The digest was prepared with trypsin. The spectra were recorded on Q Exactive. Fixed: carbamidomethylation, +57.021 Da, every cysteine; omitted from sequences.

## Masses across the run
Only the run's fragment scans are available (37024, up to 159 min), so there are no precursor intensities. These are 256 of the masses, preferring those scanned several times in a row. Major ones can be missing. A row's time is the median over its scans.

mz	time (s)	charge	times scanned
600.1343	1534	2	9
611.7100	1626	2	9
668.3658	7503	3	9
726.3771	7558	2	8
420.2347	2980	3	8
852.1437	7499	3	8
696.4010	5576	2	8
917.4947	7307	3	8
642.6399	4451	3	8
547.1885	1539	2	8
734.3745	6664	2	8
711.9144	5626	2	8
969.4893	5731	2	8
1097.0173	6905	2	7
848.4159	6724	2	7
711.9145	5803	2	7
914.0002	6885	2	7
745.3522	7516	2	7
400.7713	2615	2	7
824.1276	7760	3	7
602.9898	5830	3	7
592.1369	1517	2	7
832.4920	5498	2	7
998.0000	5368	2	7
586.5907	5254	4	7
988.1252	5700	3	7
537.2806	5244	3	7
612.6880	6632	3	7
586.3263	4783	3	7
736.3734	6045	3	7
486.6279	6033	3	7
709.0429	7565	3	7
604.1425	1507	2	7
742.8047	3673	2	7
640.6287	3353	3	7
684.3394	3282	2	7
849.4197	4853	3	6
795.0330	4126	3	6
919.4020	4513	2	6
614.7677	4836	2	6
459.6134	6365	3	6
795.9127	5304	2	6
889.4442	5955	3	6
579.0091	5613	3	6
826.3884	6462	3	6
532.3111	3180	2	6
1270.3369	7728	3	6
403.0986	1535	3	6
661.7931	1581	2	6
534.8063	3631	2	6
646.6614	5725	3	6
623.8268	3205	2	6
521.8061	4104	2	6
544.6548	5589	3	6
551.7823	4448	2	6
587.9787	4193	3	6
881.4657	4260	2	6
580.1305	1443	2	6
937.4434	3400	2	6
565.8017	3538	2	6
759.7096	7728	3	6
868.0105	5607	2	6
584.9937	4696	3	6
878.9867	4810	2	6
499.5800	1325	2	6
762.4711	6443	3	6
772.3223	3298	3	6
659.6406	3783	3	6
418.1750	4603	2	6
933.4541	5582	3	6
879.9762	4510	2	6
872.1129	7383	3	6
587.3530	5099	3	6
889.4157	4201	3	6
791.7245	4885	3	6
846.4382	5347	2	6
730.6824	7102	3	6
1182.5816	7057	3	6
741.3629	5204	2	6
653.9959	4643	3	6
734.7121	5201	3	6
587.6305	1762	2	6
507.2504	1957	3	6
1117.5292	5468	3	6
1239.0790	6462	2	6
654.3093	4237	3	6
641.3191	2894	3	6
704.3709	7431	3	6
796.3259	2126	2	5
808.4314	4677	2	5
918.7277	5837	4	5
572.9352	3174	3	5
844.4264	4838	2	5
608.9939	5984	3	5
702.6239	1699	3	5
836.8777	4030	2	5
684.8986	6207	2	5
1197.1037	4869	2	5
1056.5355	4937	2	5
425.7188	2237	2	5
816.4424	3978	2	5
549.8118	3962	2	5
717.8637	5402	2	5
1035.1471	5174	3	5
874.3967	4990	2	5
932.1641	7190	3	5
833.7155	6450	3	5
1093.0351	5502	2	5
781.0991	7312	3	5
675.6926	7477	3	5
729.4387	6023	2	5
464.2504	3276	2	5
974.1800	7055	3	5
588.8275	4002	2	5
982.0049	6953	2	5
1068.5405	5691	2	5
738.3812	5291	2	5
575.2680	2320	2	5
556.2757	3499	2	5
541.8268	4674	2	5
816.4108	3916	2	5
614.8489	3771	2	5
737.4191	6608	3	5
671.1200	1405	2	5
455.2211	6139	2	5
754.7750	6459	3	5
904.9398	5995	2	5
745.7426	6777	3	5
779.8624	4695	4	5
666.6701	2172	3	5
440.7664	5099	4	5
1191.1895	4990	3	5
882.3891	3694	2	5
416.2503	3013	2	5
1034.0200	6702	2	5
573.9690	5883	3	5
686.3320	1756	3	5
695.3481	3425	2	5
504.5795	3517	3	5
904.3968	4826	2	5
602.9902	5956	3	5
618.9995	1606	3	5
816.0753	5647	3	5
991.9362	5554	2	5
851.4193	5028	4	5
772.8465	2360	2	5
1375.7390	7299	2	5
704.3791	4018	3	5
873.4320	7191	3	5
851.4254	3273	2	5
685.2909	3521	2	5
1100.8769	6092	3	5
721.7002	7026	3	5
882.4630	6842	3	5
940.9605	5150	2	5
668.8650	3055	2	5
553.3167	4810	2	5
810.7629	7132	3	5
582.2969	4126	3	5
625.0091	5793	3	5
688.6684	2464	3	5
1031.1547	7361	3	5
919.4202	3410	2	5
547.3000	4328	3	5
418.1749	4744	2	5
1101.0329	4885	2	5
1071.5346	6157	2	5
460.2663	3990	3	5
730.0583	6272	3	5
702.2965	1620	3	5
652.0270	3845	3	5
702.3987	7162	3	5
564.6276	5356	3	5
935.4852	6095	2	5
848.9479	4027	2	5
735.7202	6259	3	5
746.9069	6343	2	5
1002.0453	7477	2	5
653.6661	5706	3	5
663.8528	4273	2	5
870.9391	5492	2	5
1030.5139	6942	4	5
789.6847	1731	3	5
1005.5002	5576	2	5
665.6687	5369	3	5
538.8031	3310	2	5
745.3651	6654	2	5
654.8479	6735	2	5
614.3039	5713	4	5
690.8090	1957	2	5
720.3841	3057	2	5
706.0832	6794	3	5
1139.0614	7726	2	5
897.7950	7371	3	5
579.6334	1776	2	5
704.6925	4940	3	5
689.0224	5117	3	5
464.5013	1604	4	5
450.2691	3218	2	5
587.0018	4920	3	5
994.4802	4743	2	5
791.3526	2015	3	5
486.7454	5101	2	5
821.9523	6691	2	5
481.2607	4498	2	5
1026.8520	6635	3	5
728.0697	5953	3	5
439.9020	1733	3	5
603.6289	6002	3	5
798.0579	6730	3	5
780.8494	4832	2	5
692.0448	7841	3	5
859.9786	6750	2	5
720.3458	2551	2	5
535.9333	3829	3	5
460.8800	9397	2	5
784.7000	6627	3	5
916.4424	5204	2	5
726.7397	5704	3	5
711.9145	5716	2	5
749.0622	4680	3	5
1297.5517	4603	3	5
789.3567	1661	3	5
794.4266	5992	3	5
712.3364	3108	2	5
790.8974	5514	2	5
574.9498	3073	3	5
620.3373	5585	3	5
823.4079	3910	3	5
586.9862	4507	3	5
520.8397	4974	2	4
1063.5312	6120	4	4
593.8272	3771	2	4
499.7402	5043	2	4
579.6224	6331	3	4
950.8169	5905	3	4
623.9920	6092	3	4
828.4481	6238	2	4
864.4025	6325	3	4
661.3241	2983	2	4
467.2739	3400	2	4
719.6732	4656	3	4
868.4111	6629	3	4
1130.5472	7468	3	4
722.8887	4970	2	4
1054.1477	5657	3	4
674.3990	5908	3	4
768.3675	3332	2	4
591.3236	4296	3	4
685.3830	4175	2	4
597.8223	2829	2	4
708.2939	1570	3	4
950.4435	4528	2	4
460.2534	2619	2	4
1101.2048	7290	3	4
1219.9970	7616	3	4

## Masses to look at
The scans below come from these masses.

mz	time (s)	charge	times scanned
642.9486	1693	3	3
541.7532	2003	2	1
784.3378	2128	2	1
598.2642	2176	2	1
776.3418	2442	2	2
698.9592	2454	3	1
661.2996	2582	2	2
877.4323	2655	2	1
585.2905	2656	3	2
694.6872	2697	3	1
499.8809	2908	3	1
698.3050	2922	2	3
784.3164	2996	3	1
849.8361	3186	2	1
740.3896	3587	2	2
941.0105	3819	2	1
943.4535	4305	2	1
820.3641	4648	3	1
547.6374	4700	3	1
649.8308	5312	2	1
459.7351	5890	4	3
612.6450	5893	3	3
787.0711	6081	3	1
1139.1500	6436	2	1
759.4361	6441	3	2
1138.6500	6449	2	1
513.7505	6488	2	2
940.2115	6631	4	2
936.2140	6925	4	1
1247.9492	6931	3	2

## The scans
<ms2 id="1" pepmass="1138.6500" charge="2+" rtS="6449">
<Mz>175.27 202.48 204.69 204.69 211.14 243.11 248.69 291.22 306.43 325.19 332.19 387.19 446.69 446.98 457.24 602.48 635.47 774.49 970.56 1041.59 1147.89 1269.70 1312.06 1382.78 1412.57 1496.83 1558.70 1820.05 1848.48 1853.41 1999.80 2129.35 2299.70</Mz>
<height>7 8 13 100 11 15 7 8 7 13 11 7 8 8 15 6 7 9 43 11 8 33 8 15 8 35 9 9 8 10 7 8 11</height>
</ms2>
Peaks accounted for:
- y4, 332.19
- y10, 970.56
- y11, 1041.59
- y13, 1269.70
- y14, 1382.78
- y15, 1496.83
- y18, 1820.05
- b4, 457.24
- b3-H2O, 325.19
Assignment: TLQNPILNIDIAPTVVELAGGK [probable]

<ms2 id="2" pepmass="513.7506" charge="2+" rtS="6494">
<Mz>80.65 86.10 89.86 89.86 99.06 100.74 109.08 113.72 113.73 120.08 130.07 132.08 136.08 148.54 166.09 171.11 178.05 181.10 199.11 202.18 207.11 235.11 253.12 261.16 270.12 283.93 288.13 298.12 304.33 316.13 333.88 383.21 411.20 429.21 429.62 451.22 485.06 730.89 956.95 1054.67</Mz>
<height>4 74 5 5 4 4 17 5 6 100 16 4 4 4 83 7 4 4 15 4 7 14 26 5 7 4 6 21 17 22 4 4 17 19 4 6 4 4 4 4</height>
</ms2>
Peaks accounted for:
- y1, 166.09
- y2, 253.12
- y4, 451.22
- b2, 316.13
- b3, 429.21
- y2-H2O, 235.11
- b2-H2O, 298.12
- b3-H2O, 411.20
- a2, 288.13
- internal PT-CO, 171.11
- internal PT-H2O, 181.10
- internal PT, 199.11
- internal LF, 261.16
- imm(L/I), 86.10
- imm(F), 120.08
Assignment: EWLFPTSF [confident]

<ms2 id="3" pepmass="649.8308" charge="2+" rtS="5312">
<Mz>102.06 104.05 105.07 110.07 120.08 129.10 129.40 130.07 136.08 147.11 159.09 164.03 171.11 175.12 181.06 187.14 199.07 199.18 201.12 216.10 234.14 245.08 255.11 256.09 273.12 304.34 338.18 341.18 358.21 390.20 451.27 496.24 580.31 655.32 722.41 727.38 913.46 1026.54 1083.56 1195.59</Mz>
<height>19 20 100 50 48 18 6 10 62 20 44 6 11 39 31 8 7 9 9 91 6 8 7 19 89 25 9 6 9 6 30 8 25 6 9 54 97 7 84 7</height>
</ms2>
Peaks accounted for:
- y1, 175.12
- y2, 338.18
- y3, 451.27
- y4, 580.31
- y5, 727.38
- y6, 913.46
- y7, 1026.54
- y8, 1083.56
- b2, 216.10
- b3, 273.12
- b2-NH3, 199.07
- b3-H2O, 255.11
- b3-NH3, 256.09
- internal GL, 171.11
- internal FEL, 390.20
- imm(E), 102.06
- imm(F), 120.08
- imm(Y), 136.08
- imm(W), 159.09
Assignment: SQGLWFELYR [confident]

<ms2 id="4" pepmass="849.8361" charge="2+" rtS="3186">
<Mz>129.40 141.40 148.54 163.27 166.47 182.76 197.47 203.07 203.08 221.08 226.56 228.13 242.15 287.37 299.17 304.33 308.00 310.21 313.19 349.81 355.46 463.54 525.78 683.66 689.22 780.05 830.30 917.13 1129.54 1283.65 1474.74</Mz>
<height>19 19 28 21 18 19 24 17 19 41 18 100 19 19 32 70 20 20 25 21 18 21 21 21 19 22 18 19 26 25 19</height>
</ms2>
Peaks accounted for:
- y2, 221.08
- b3, 228.13
- b4, 299.17
- y2-H2O, 203.07
- internal AVA, 242.15
Assignment: GAVALGGDDYGEEEDSD [possible]

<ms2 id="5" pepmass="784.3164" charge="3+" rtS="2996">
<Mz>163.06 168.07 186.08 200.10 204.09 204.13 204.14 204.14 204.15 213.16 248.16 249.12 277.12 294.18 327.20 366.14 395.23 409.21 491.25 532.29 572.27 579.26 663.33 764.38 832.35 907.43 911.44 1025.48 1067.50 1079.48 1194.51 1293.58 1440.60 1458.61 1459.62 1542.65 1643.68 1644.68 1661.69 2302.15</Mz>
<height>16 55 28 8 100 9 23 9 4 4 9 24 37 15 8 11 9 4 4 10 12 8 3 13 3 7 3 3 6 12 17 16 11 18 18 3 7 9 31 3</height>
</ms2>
Peaks accounted for:
- y2, 248.16
- y3, 395.23
- y4, 532.29
- y5, 663.33
- y6, 764.38
- y7, 911.44
- y8, 1025.48
- oxonium HexNAc-2H2O, 168.07
- oxonium HexNAc-H2O, 186.08
- oxonium HexNAc, 204.09
- oxonium HexHexNAc, 366.14
- Y0, 1458.61
- Y1, 1661.69
- internal FT, 249.12
- Y0 isotope, 1459.62
Assignment: EGSCN[Glycan:HexNAc2Hex3]FTMHFTK [probable]

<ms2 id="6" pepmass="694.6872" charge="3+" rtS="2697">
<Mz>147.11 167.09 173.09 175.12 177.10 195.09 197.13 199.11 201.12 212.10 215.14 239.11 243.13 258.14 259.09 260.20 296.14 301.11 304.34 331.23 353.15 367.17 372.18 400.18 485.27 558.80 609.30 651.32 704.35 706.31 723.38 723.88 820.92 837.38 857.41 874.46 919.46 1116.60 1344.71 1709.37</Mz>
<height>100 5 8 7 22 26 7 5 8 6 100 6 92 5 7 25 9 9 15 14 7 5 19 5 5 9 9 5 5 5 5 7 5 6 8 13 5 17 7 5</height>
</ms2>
Peaks accounted for:
- y1, 147.11
- y2, 260.20
- y3, 331.23
- y11, 1116.60
- y11 2+, 558.80
- y13, 1344.71
- y14 2+, 723.38
- b2, 243.13
- b3, 372.18
- a2, 215.14
- internal GH-CO, 167.09
- internal GH, 195.09
- internal HT, 239.11
- internal EE, 259.09
- internal GHT, 296.14
- internal AGHT, 367.17
- y14 2+ isotope, 723.88
Assignment: LEEAGHTIDGGTRGEVEAIK [probable]

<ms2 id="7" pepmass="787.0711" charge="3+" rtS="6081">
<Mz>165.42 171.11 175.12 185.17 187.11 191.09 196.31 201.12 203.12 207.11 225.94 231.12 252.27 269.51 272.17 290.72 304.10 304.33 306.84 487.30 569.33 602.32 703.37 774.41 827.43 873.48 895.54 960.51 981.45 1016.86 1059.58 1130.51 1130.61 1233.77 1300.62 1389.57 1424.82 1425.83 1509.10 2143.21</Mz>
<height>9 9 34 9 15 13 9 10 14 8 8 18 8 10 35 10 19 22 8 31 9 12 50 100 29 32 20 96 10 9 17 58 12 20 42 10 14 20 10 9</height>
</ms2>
Peaks accounted for:
- y1, 175.12
- y4, 487.30
- y5, 602.32
- y6, 703.37
- y7, 774.41
- y8, 873.48
- y9, 960.51
- y10, 1059.58
- y11, 1130.61
- b7, 827.43
- b10, 1130.51
- b12, 1300.62
- internal VA, 171.11
- internal VS, 187.11
- internal MGD, 304.10
Assignment: IRDEIAEMGDVAVSVATDVVNR [confident]

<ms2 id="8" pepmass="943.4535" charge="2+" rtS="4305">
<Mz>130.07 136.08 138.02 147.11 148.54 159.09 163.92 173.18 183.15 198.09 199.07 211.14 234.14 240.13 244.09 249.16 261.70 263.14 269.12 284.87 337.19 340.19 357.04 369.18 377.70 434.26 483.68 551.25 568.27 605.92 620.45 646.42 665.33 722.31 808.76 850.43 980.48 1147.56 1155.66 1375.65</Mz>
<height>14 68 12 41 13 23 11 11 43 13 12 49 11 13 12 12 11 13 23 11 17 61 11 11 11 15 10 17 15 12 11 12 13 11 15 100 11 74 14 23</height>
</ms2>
Peaks accounted for:
- y1, 147.11
- y2, 234.14
- y4, 434.26
- y8, 850.43
- y11, 1147.56
- y14, 1375.65
- b3, 269.12
- b6, 568.27
- b6-NH3, 551.25
- b8-NH3, 722.31
- internal EGG, 244.09
- internal PLE, 340.19
Assignment: GNPLEGGNPAEPFGDLSSK [probable]

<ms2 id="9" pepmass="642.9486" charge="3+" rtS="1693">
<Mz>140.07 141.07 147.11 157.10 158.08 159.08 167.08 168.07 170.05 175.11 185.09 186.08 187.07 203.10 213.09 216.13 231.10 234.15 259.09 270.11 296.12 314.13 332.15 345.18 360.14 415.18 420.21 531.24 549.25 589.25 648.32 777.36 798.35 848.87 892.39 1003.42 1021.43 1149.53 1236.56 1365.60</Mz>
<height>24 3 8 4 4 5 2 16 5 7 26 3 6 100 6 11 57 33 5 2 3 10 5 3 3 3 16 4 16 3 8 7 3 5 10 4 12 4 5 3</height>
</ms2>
Peaks accounted for:
- y1, 147.11
- y2, 234.15
- y4, 420.21
- y5, 549.25
- y6, 648.32
- y7, 777.36
- y8, 892.39
- y9, 1021.43
- y10, 1149.53
- y11, 1236.56
- y12, 1365.60
- y14 2+, 798.35
- y15 2+, 848.87
- b2, 231.10
- b3, 332.15
- y2-H2O, 216.13
- y3-H2O, 345.18
- y5-H2O, 531.24
- y9-H2O, 1003.42
- b2-H2O, 213.09
- b3-H2O, 314.13
- b4-H2O, 415.18
- a2, 203.10
- internal EG-CO, 159.08
- internal EG, 187.07
- internal EE, 259.09
- internal TEE, 360.14
Assignment: TETTEESKEDEVEGESK [confident]

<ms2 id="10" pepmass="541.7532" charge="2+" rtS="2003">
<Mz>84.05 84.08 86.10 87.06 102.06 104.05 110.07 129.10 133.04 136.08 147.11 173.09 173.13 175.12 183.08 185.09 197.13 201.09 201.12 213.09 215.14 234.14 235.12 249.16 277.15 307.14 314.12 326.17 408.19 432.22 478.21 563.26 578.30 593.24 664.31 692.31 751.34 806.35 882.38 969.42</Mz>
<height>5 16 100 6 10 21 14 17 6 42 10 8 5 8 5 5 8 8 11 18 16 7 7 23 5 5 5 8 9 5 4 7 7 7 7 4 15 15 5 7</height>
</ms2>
Peaks accounted for:
- y1, 147.11
- y2, 234.14
- y4, 478.21
- y5, 593.24
- y6, 692.31
- y7, 806.35
- y8, 969.42
- b2, 277.15
- y1-H2O, 129.10
- a2, 249.16
- imm(E-H2O), 84.05
- imm(K-NH3), 84.08
- imm(L/I), 86.10
- imm(N), 87.06
- imm(E), 102.06
- imm(Y), 136.08
Assignment: IYNVDDESK [confident]

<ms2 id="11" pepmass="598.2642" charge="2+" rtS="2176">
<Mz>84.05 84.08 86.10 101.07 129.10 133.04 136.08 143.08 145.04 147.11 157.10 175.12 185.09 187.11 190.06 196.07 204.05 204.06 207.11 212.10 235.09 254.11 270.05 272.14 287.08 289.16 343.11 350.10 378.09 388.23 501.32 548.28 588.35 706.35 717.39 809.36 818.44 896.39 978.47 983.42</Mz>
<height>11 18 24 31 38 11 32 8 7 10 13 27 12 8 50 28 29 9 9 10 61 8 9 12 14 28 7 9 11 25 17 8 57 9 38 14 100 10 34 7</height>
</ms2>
Peaks accounted for: no assignments
Assignment: unassigned

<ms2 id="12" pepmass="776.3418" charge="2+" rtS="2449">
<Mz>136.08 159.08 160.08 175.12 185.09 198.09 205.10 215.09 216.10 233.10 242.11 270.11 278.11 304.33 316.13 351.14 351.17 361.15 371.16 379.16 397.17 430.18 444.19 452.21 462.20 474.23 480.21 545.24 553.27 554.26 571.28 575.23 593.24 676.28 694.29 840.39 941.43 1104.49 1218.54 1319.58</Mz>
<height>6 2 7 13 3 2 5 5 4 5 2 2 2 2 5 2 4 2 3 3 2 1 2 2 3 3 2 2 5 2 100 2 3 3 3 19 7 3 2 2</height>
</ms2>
Peaks accounted for:
- y1, 175.12
- y4, 474.23
- y5, 571.28
- y8, 840.39
- y9, 941.43
- y10, 1104.49
- y12, 1218.54
- y13, 1319.58
- b2, 233.10
- y5-H2O, 553.27
- y5-NH3, 554.26
- b2-H2O, 215.09
- b3-H2O, 316.13
- b5-H2O, 430.18
- b6-H2O, 593.24
- b7-H2O, 694.29
- a2, 205.10
- internal TG, 159.08
- internal PS, 185.09
- internal TGG-H2O, 198.09
- internal TGG, 216.10
- internal PGD, 270.11
- internal GGY, 278.11
- internal TPGD, 371.16
- internal TGGY, 379.16
- internal DPPS, 397.17
- imm(Y), 136.08
Assignment: MTTGGYTPGDPPSDR [confident]

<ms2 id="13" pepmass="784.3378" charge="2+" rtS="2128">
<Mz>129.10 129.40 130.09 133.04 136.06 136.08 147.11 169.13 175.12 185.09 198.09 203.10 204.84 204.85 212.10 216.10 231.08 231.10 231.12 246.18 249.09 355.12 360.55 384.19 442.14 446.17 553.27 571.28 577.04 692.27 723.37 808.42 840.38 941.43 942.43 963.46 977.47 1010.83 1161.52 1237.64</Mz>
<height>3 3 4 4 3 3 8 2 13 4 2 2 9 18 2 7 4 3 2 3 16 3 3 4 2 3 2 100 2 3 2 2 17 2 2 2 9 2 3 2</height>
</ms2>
Relative to scan 12, the neutral mass is about 15.99 Da heavier. The peaks in common include scan 12's y1, y5, y8 and y9. Moved by the same mass: scan 12's b2 to 249.09.
Peaks accounted for:
- y1, 175.12
- y5, 571.28
- y8, 840.38
- y9, 941.43
- y11, 1161.52
- b2, 249.09
- y5-H2O, 553.27
- b2-CH4SO, 185.09
- b2-H2O, 231.08
- b5-H2O, 446.17
- internal TGG-H2O, 198.09
- internal TT, 203.10
- internal TGG, 216.10
- imm(Y), 136.08
- y9 isotope, 942.43
Assignment: M[Oxidation]TTGGYTPGDPPSDR [probable]

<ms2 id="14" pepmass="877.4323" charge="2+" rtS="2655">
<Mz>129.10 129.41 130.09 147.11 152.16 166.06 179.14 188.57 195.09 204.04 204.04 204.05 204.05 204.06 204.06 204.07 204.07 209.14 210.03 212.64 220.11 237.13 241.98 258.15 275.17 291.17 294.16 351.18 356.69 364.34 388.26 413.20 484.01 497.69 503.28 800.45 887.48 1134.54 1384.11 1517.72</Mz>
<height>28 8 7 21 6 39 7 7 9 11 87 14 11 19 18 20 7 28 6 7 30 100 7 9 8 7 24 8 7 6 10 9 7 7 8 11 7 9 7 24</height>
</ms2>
Peaks accounted for:
- y1, 147.11
- y2, 275.17
- y3, 388.26
- y4, 503.28
- y7, 800.45
- y8, 887.48
- y10, 1134.54
- y15, 1517.72
- b2, 237.13
- b3, 294.16
- b4, 351.18
- y1-H2O, 129.10
- y1-NH3, 130.09
- y2-NH3, 258.15
- a2, 209.14
- internal HG, 195.09
- internal PSLD, 413.20
Assignment: VHGGPTASCSPSLDLQK [confident]

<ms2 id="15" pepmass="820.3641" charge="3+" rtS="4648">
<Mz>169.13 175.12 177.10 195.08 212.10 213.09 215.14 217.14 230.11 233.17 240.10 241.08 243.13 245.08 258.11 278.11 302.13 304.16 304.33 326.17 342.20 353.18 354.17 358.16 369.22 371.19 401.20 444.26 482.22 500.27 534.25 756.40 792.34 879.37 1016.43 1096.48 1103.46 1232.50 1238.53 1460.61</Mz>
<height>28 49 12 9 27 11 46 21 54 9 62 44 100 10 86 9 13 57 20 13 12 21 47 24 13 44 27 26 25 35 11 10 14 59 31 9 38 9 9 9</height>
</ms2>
Peaks accounted for:
- y1, 175.12
- y2, 304.16
- y4, 534.25
- y6, 792.34
- y7, 879.37
- y8, 1016.43
- y9, 1103.46
- y10, 1232.50
- y12, 1460.61
- b2, 258.11
- b3, 371.19
- b2-H2O, 240.10
- b2-NH3, 241.08
- b3-H2O, 353.18
- b3-NH3, 354.17
- b4-H2O, 482.22
- b9-H2O, 1096.48
- a2, 230.11
- internal EL-CO, 215.14
- internal EL, 243.13
- internal ED, 245.08
- internal LED, 358.16
Assignment: QELEQELEDLESHSEETEER [confident]

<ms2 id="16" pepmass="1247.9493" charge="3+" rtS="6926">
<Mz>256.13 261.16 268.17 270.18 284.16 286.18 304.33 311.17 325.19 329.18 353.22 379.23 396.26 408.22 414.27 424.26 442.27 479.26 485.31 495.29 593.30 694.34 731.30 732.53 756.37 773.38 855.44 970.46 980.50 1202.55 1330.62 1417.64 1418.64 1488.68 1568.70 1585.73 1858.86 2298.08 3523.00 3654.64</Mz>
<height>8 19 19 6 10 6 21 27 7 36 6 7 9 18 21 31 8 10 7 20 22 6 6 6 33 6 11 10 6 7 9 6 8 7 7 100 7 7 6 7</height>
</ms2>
Peaks accounted for:
- y2, 261.16
- y3, 408.22
- y4, 479.26
- y5, 593.30
- y6, 756.37
- y7, 855.44
- y8, 970.46
- y10, 1202.55
- y11, 1330.62
- y12, 1417.64
- y13, 1488.68
- y14, 1585.73
- y17, 1858.86
- b4, 329.18
- b5, 442.27
- y14-NH3, 1568.70
- b4-H2O, 311.17
- b5-H2O, 424.26
- b6-H2O, 495.29
- b8-H2O, 773.38
- a5, 414.27
- internal PAS, 256.13
- internal VPA, 268.17
- internal SVP, 284.16
- internal ATL, 286.18
- y12 isotope, 1418.64
Assignment: GVATLADYTAINAAIGHMISSVPASQTMDVYNAFNK [probable]

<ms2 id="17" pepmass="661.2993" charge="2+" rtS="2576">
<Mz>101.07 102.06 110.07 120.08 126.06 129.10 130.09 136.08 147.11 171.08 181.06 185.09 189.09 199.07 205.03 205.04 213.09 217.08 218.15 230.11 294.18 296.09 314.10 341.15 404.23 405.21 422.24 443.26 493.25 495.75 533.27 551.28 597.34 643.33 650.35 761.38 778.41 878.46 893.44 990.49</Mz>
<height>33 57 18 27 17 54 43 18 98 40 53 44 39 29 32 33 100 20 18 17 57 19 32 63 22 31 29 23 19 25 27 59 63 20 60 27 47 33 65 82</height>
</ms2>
Peaks accounted for:
- y1, 147.11
- y2, 294.18
- y3, 422.24
- y4, 551.28
- y5, 650.35
- y6, 778.41
- y7, 893.44
- y8, 990.49
- y8 2+, 495.75
- b2, 217.08
- y1-H2O, 129.10
- y1-NH3, 130.09
- y3-H2O, 404.23
- y3-NH3, 405.21
- y4-H2O, 533.27
- y6-NH3, 761.38
- b2-H2O, 199.07
- b3-H2O, 314.10
- a1, 102.06
- a2, 189.09
- internal DP-CO, 185.09
- internal DP, 213.09
- internal PDQ, 341.15
- imm(Q), 101.07
- imm(F), 120.08
Assignment: ESDPDQVEQFK [confident]

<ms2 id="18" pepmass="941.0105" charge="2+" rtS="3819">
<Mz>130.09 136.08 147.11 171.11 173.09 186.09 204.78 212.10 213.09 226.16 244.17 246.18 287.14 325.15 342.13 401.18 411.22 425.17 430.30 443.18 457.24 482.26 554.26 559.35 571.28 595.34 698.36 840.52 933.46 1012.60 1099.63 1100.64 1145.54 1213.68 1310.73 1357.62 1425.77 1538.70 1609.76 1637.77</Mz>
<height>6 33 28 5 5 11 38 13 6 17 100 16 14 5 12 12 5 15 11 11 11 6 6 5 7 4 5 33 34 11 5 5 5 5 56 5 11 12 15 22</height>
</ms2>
Peaks accounted for:
- y1, 147.11
- y2, 246.18
- y4, 430.30
- y5, 559.35
- y8, 840.52
- y10, 1012.60
- y11, 1099.63
- y12, 1213.68
- y13, 1310.73
- b2, 171.11
- b5, 457.24
- b6, 571.28
- y1-NH3, 130.09
- b6-NH3, 554.26
- a3, 244.17
- internal AT, 173.09
- internal GQ, 186.09
- internal NP, 212.10
- internal TGQ, 287.14
- internal TGQN, 401.18
- internal PLAE, 411.22
- internal PLAEA, 482.26
- internal PLAEAI, 595.34
- y11 isotope, 1100.64
Assignment: VATGQNPNSATPLAEAIVK [confident]

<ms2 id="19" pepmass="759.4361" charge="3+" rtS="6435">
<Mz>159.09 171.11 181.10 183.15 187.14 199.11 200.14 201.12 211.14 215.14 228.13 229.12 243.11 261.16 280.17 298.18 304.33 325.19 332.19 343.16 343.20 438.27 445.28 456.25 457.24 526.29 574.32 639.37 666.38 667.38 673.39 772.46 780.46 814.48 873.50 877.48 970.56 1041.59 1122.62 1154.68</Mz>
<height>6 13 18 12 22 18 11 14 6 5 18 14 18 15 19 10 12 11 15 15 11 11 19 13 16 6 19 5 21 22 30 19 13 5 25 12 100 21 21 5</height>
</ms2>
The same neutral mass as scan 1, at another charge and at about the same time. Recurring here: scan 1's b4, y4, y10 and y11.
Peaks accounted for:
- y3, 261.16
- y4, 332.19
- y5, 445.28
- y6, 574.32
- y7, 673.39
- y8, 772.46
- y9, 873.50
- y10, 970.56
- y11, 1041.59
- y12, 1154.68
- b2, 215.14
- b3, 343.20
- b4, 457.24
- b6, 667.38
- b7, 780.46
- b10, 1122.62
- b3-H2O, 325.19
- b8-NH3, 877.48
- a2, 187.14
- internal PT-CO, 171.11
- internal PT-H2O, 181.10
- internal PI-CO, 183.15
- internal PT, 199.11
- internal LN-CO, 200.14
- internal TV, 201.12
- internal PI, 211.14
- internal LN, 228.13
- internal ID, 229.12
- internal QN, 243.11
- internal PTV-H2O, 280.17
- internal PTV, 298.18
- internal NID, 343.16
- internal NPIL, 438.27
- internal LNID, 456.25
- internal PTVVE, 526.29
- internal PTVVEL, 639.37
- internal PILNID, 666.38
Assignment: TLQNPILNIDIAPTVVELAGGK [confident]

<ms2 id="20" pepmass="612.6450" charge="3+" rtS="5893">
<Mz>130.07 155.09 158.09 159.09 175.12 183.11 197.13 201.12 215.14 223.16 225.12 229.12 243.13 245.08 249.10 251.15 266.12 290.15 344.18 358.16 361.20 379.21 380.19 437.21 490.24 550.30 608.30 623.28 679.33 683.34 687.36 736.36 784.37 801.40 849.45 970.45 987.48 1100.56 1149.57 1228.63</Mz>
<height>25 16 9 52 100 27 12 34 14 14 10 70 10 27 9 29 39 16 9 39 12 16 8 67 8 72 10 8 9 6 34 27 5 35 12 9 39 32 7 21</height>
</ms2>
Peaks accounted for:
- y1, 175.12
- y2, 290.15
- y3, 437.21
- y4, 550.30
- y5, 687.36
- y5 2+, 344.18
- y6, 801.40
- y7, 987.48
- y8, 1100.56
- y9, 1228.63
- y10 2+, 683.34
- b2, 229.12
- b3, 358.16
- b5, 608.30
- b6, 736.36
- b7, 849.45
- b9, 1149.57
- y1-NH3, 158.09
- y6-NH3, 784.37
- y7-NH3, 970.45
- a2, 201.12
- internal EL-CO, 215.14
- internal LH-CO, 223.16
- internal EL-H2O, 225.12
- internal EL, 243.13
- internal DE, 245.08
- internal LH, 251.15
- internal HQ, 266.12
- internal LHQ, 379.21
- internal ELH, 380.19
- imm(W), 159.09
Assignment: LDELHQLWNHLFDR [confident]

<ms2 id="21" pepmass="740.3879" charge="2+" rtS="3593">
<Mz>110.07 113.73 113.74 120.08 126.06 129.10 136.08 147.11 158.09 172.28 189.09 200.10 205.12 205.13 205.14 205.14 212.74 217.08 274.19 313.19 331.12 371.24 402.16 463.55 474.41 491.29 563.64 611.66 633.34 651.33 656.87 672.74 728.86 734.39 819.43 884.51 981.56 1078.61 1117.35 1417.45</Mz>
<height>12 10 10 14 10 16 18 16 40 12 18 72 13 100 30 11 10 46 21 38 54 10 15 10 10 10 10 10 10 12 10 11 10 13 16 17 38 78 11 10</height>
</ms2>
Peaks accounted for:
- y1, 147.11
- y8, 884.51
- y9, 981.56
- y9 2+, 491.29
- y10, 1078.61
- b2, 217.08
- b3, 331.12
- b4, 402.16
- y1-H2O, 129.10
- a2, 189.09
- internal PPDIEV, 651.33
Assignment: SENAPPPDIEVAIK [probable]

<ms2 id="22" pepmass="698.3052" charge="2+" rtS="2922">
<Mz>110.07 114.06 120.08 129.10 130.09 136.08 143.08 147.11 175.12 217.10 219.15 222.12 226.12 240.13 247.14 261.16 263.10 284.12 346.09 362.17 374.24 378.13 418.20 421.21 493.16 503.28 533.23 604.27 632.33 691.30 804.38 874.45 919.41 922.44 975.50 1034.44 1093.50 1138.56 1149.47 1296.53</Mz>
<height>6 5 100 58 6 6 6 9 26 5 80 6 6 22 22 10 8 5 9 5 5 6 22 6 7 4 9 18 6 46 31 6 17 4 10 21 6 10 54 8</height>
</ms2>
Peaks accounted for:
- y1, 175.12
- y3, 418.20
- y4, 533.23
- y5, 604.27
- y6, 691.30
- y7, 804.38
- y8, 919.41
- y9, 1034.44
- y10, 1149.47
- y11, 1296.53
- b2, 247.14
- b3, 362.17
- a2, 219.15
- internal FD, 263.10
- internal DDD, 346.09
- internal FDD, 378.13
- internal FDDD, 493.16
- imm(F), 120.08
Assignment: VFDDDLSADQDR [confident]

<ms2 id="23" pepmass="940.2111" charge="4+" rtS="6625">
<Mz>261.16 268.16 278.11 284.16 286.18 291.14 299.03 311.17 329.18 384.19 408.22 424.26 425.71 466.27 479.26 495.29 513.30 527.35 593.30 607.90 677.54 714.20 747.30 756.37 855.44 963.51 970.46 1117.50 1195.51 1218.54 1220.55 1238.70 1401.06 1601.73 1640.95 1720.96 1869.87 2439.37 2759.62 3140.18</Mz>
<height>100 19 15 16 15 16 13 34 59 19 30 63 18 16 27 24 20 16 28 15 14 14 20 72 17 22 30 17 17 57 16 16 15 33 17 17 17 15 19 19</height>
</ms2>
Relative to scan 16, the neutral mass is about 15.99 Da heavier. Recurring here: scan 16's b4, y2, y3, y4, y5, y6, y7 and y8. Moved by the same mass: scan 16's y10 to 1218.54, y14 to 1601.73.
Peaks accounted for:
- y2, 261.16
- y3, 408.22
- y4, 479.26
- y5, 593.30
- y6, 756.37
- y7, 855.44
- y8, 970.46
- y9, 1117.50
- y10, 1218.54
- y14, 1601.73
- b4, 329.18
- b6, 513.30
- b4-H2O, 311.17
- b5-H2O, 424.26
- b6-H2O, 495.29
- internal VPA, 268.16
- internal YN, 278.11
- internal SVP, 284.16
- internal ATL, 286.18
- internal PASQ, 384.19
Assignment: GVATLADYTAINAAIGHMISSVPASQTM[Oxidation]DVYNAFNK [probable]

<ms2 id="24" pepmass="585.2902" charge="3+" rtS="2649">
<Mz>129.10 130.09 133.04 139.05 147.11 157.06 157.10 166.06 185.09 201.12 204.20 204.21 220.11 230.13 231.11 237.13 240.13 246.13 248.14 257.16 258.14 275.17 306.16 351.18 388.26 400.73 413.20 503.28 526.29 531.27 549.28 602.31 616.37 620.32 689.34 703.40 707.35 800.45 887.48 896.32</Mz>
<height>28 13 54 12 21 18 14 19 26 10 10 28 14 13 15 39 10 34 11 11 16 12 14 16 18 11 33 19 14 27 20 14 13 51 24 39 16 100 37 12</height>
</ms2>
Same neutral mass as scan 14, in a different charge state and at about the same time. The peaks in common include that scan's b2, b4, y1, y2, y3, y4, y7 and y8.
Peaks accounted for:
- y1, 147.11
- y2, 275.17
- y3, 388.26
- y4, 503.28
- y5, 616.37
- y6, 703.40
- y7, 800.45
- y7 2+, 400.73
- y8, 887.48
- b2, 237.13
- b4, 351.18
- b6, 549.28
- b7, 620.32
- b8, 707.35
- y1-H2O, 129.10
- y1-NH3, 130.09
- y2-H2O, 257.16
- y2-NH3, 258.14
- b6-H2O, 531.27
- b7-H2O, 602.31
- b8-H2O, 689.34
- internal SP-CO, 157.10
- internal SP, 185.09
- internal SL, 201.12
- internal PSLD, 413.20
- internal PSLDL, 526.29
- imm(C(cam)), 133.04
Assignment: VHGGPTASCSPSLDLQK [confident]

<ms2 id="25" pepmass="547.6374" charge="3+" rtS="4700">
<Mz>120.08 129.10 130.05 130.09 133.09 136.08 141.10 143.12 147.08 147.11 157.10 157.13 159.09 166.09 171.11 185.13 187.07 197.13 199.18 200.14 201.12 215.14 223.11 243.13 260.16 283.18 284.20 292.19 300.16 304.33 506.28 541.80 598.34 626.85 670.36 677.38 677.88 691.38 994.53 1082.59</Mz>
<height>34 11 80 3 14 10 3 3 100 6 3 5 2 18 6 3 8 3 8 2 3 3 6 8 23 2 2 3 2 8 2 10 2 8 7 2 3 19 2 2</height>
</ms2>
Peaks accounted for:
- y1, 147.08
- y2, 260.16
- b5, 670.36
- b8 2+, 506.28
- b9, 1082.59
- b9 2+, 541.80
- b10 2+, 598.34
- b11 2+, 626.85
- b12 2+, 691.38
- y1-NH3, 130.05
- y2-NH3, 243.13
- b8-NH3, 994.53
- internal VA-CO, 143.12
- internal AL-CO, 157.13
- internal VA, 171.11
- internal AL, 185.13
- internal GE, 187.07
- internal IVA, 284.20
- internal LGE, 300.16
Assignment: RRLEDEIVALGELQ [confident]

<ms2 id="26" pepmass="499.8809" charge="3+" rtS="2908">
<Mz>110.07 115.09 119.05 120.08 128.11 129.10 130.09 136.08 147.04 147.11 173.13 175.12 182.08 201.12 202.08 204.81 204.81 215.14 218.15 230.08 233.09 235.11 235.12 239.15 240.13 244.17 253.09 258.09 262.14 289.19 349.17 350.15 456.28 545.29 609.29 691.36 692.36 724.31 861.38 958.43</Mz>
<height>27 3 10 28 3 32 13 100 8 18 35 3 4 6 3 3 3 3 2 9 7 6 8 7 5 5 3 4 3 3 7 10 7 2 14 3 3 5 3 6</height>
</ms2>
Peaks accounted for:
- y1, 147.11
- y2, 262.14
- y3, 349.17
- y5, 609.29
- y6, 724.31
- y7, 861.38
- y8, 958.43
- y1-H2O, 129.10
- y1-NH3, 130.09
- internal ND-CO, 202.08
- internal ND, 230.08
- internal PH, 235.12
- internal HD, 253.09
- internal PHD, 350.15
- imm(H), 110.07
- imm(F), 120.08
- imm(Y), 136.08
Assignment: YNDFPHDPYSDK [confident]

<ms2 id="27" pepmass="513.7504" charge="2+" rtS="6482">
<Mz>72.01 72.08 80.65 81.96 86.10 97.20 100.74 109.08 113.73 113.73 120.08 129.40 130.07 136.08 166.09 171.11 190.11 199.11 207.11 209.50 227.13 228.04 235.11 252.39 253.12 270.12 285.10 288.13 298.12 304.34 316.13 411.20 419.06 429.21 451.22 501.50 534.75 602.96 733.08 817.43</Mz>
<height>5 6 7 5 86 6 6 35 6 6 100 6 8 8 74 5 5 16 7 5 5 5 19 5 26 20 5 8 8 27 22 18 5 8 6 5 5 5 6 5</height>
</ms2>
Same precursor as scan 2 and at about the same time. Recurring here: scan 2's b2, b3, y1, y2 and y4.
Peaks accounted for:
- y1, 166.09
- y2, 253.12
- y4, 451.22
- b2, 316.13
- b3, 429.21
- y2-H2O, 235.11
- b2-H2O, 298.12
- b3-H2O, 411.20
- a2, 288.13
- internal PT-CO, 171.11
- internal PT, 199.11
- imm(L/I), 86.10
- imm(F), 120.08
Assignment: EWLFPTSF [confident]

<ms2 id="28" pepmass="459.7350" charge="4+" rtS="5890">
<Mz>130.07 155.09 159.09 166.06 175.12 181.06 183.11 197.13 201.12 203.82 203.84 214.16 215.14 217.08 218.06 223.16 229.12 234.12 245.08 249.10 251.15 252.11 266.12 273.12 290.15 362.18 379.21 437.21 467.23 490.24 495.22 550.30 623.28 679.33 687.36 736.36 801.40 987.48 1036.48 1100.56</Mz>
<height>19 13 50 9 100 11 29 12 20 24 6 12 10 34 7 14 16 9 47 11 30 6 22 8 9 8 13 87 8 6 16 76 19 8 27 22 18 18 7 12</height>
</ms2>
The same neutral mass as scan 20, at another charge and at about the same time. Recurring here: scan 20's y1, y2, y3, y4, y5, y6, y7 and y8.
Peaks accounted for:
- y1, 175.12
- y2, 290.15
- y3, 437.21
- y4, 550.30
- y5, 687.36
- y6, 801.40
- y7, 987.48
- y8, 1100.56
- b2, 229.12
- b6, 736.36
- y2-NH3, 273.12
- a2, 201.12
- internal DE-CO, 217.08
- internal LH-CO, 223.16
- internal DE, 245.08
- internal LH, 251.15
- internal NH, 252.11
- internal HQ, 266.12
- internal LHQ, 379.21
- internal DELH, 495.22
- imm(W), 159.09
Assignment: LDELHQLWNHLFDR [confident]

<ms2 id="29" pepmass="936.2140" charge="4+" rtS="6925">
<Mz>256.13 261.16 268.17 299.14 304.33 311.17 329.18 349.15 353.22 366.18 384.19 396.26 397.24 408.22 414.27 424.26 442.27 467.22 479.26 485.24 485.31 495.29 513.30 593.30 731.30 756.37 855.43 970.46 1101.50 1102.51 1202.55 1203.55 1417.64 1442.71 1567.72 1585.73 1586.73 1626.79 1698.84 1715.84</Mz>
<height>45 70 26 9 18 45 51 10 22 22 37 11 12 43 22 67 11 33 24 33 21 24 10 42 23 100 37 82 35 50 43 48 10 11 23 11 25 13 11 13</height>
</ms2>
The same neutral mass as scan 16, in a different charge state and at about the same time. Recurring here: that scan's y4, y5, y6, y7, y8, y10, y12 and y14.
Peaks accounted for:
- y2, 261.16
- y3, 408.22
- y4, 479.26
- y5, 593.30
- y6, 756.37
- y7, 855.43
- y8, 970.46
- y9, 1101.50
- y10, 1202.55
- y12, 1417.64
- y14, 1585.73
- b4, 329.18
- b5, 442.27
- b6, 513.30
- y14-H2O, 1567.72
- b4-H2O, 311.17
- b5-H2O, 424.26
- b6-H2O, 495.29
- a5, 414.27
- a6, 485.31
- internal PAS, 256.13
- internal VPA, 268.17
- internal YNA, 349.15
- internal PASQ, 384.19
- internal PASQT, 485.24
- y10 isotope, 1203.55
Assignment: GVATLADYTAINAAIGHMISSVPASQTMDVYNAFNK [probable]

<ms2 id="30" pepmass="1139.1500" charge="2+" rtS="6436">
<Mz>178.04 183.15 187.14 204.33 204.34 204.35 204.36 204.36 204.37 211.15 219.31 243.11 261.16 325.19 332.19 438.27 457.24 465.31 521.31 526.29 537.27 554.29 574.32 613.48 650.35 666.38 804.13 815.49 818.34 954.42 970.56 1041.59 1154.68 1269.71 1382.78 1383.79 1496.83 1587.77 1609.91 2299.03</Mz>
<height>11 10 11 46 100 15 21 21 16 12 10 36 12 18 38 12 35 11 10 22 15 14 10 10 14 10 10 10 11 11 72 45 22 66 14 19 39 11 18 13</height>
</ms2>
Peaks accounted for:
- y3, 261.16
- y4, 332.19
- y6, 574.32
- y10, 970.56
- y11, 1041.59
- y12, 1154.68
- y13, 1269.71
- y14, 1382.78
- y15, 1496.83
- y16, 1609.91
- b4, 457.24
- b5, 554.29
- b3-H2O, 325.19
- b5-NH3, 537.27
- b6-NH3, 650.35
- a2, 187.14
- internal PI-CO, 183.15
- internal PI, 211.15
- internal QN, 243.11
- internal NPIL, 438.27
- internal PTVVE, 526.29
- internal PILNID, 666.38
- y14 isotope, 1383.79
Assignment: TLQNPILNIDIAPTVVELAGGK picked at isotope +1 [confident]

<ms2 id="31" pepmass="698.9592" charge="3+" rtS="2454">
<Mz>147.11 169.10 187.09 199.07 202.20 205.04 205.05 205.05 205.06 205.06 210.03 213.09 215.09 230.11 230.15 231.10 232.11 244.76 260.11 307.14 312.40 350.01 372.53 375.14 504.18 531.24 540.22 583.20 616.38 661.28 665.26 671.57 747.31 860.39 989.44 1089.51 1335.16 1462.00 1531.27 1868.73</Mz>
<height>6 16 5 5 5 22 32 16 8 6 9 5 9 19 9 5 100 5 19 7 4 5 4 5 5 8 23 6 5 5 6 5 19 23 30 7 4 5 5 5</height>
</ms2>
Peaks accounted for:
- y1, 147.11
- y2, 307.14
- y4, 531.24
- y6, 747.31
- y7, 860.39
- y8, 989.44
- b2, 260.11
- b4, 504.18
- a2, 232.11
- internal TE-H2O, 213.09
- internal TE, 231.10
Assignment: CVEDSEGTEVEISESHCK [probable]

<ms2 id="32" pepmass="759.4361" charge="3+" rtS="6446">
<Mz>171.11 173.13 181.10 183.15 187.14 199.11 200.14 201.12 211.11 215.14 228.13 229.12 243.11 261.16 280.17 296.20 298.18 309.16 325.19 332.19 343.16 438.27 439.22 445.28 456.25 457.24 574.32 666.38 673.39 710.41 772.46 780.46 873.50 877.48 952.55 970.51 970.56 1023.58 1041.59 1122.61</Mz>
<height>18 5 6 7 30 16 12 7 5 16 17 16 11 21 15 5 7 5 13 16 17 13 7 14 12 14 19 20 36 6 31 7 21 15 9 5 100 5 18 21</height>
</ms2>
Same precursor as scan 19 and at about the same time. Recurring here: that scan's y4, y5, y6, y7, y8, y9, y10 and y11.
Peaks accounted for:
- y3, 261.16
- y4, 332.19
- y5, 445.28
- y6, 574.32
- y7, 673.39
- y8, 772.46
- y9, 873.50
- y10, 970.56
- y11, 1041.59
- b2, 215.14
- b4, 457.24
- b7, 780.46
- b10, 1122.61
- y10-H2O, 952.55
- y11-H2O, 1023.58
- b3-H2O, 325.19
- b8-NH3, 877.48
- a2, 187.14
- internal PT-CO, 171.11
- internal TV-CO, 173.13
- internal PT-H2O, 181.10
- internal PT, 199.11
- internal LN-CO, 200.14
- internal TV, 201.12
- internal LN, 228.13
- internal ID, 229.12
- internal QN, 243.11
- internal PTV-H2O, 280.17
- internal PTV, 298.18
- internal NID, 343.16
- internal NPIL, 438.27
- internal LNID, 456.25
- internal PILNID, 666.38
Assignment: TLQNPILNIDIAPTVVELAGGK [confident]

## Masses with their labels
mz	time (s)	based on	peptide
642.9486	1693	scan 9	TETTEESKEDEVEGESK
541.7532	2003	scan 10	IYNVDDESK
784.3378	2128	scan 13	M[Oxidation]TTGGYTPGDPPSDR
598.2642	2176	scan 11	unlabelled
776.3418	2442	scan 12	MTTGGYTPGDPPSDR
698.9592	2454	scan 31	CVEDSEGTEVEISESHCK
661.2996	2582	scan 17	ESDPDQVEQFK
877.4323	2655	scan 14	VHGGPTASCSPSLDLQK
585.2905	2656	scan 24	VHGGPTASCSPSLDLQK
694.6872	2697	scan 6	LEEAGHTIDGGTRGEVEAIK
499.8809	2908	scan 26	YNDFPHDPYSDK
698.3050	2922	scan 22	VFDDDLSADQDR
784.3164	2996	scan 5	EGSCN[Glycan:HexNAc2Hex3]FTMHFTK
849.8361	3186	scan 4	GAVALGGDDYGEEEDSD (uncertain)
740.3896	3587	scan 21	SENAPPPDIEVAIK
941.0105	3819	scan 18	VATGQNPNSATPLAEAIVK
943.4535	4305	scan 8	GNPLEGGNPAEPFGDLSSK
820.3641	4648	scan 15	QELEQELEDLESHSEETEER
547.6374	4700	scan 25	RRLEDEIVALGELQ
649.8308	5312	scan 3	SQGLWFELYR
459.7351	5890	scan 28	LDELHQLWNHLFDR
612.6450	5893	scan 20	LDELHQLWNHLFDR
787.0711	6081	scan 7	IRDEIAEMGDVAVSVATDVVNR
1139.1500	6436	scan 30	TLQNPILNIDIAPTVVELAGGK picked at isotope +1
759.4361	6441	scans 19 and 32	TLQNPILNIDIAPTVVELAGGK
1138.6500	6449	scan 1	TLQNPILNIDIAPTVVELAGGK
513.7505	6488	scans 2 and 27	EWLFPTSF
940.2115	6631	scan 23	GVATLADYTAINAAIGHMISSVPASQTM[Oxidation]DVYNAFNK
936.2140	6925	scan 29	GVATLADYTAINAAIGHMISSVPASQTMDVYNAFNK
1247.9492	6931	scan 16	GVATLADYTAINAAIGHMISSVPASQTMDVYNAFNK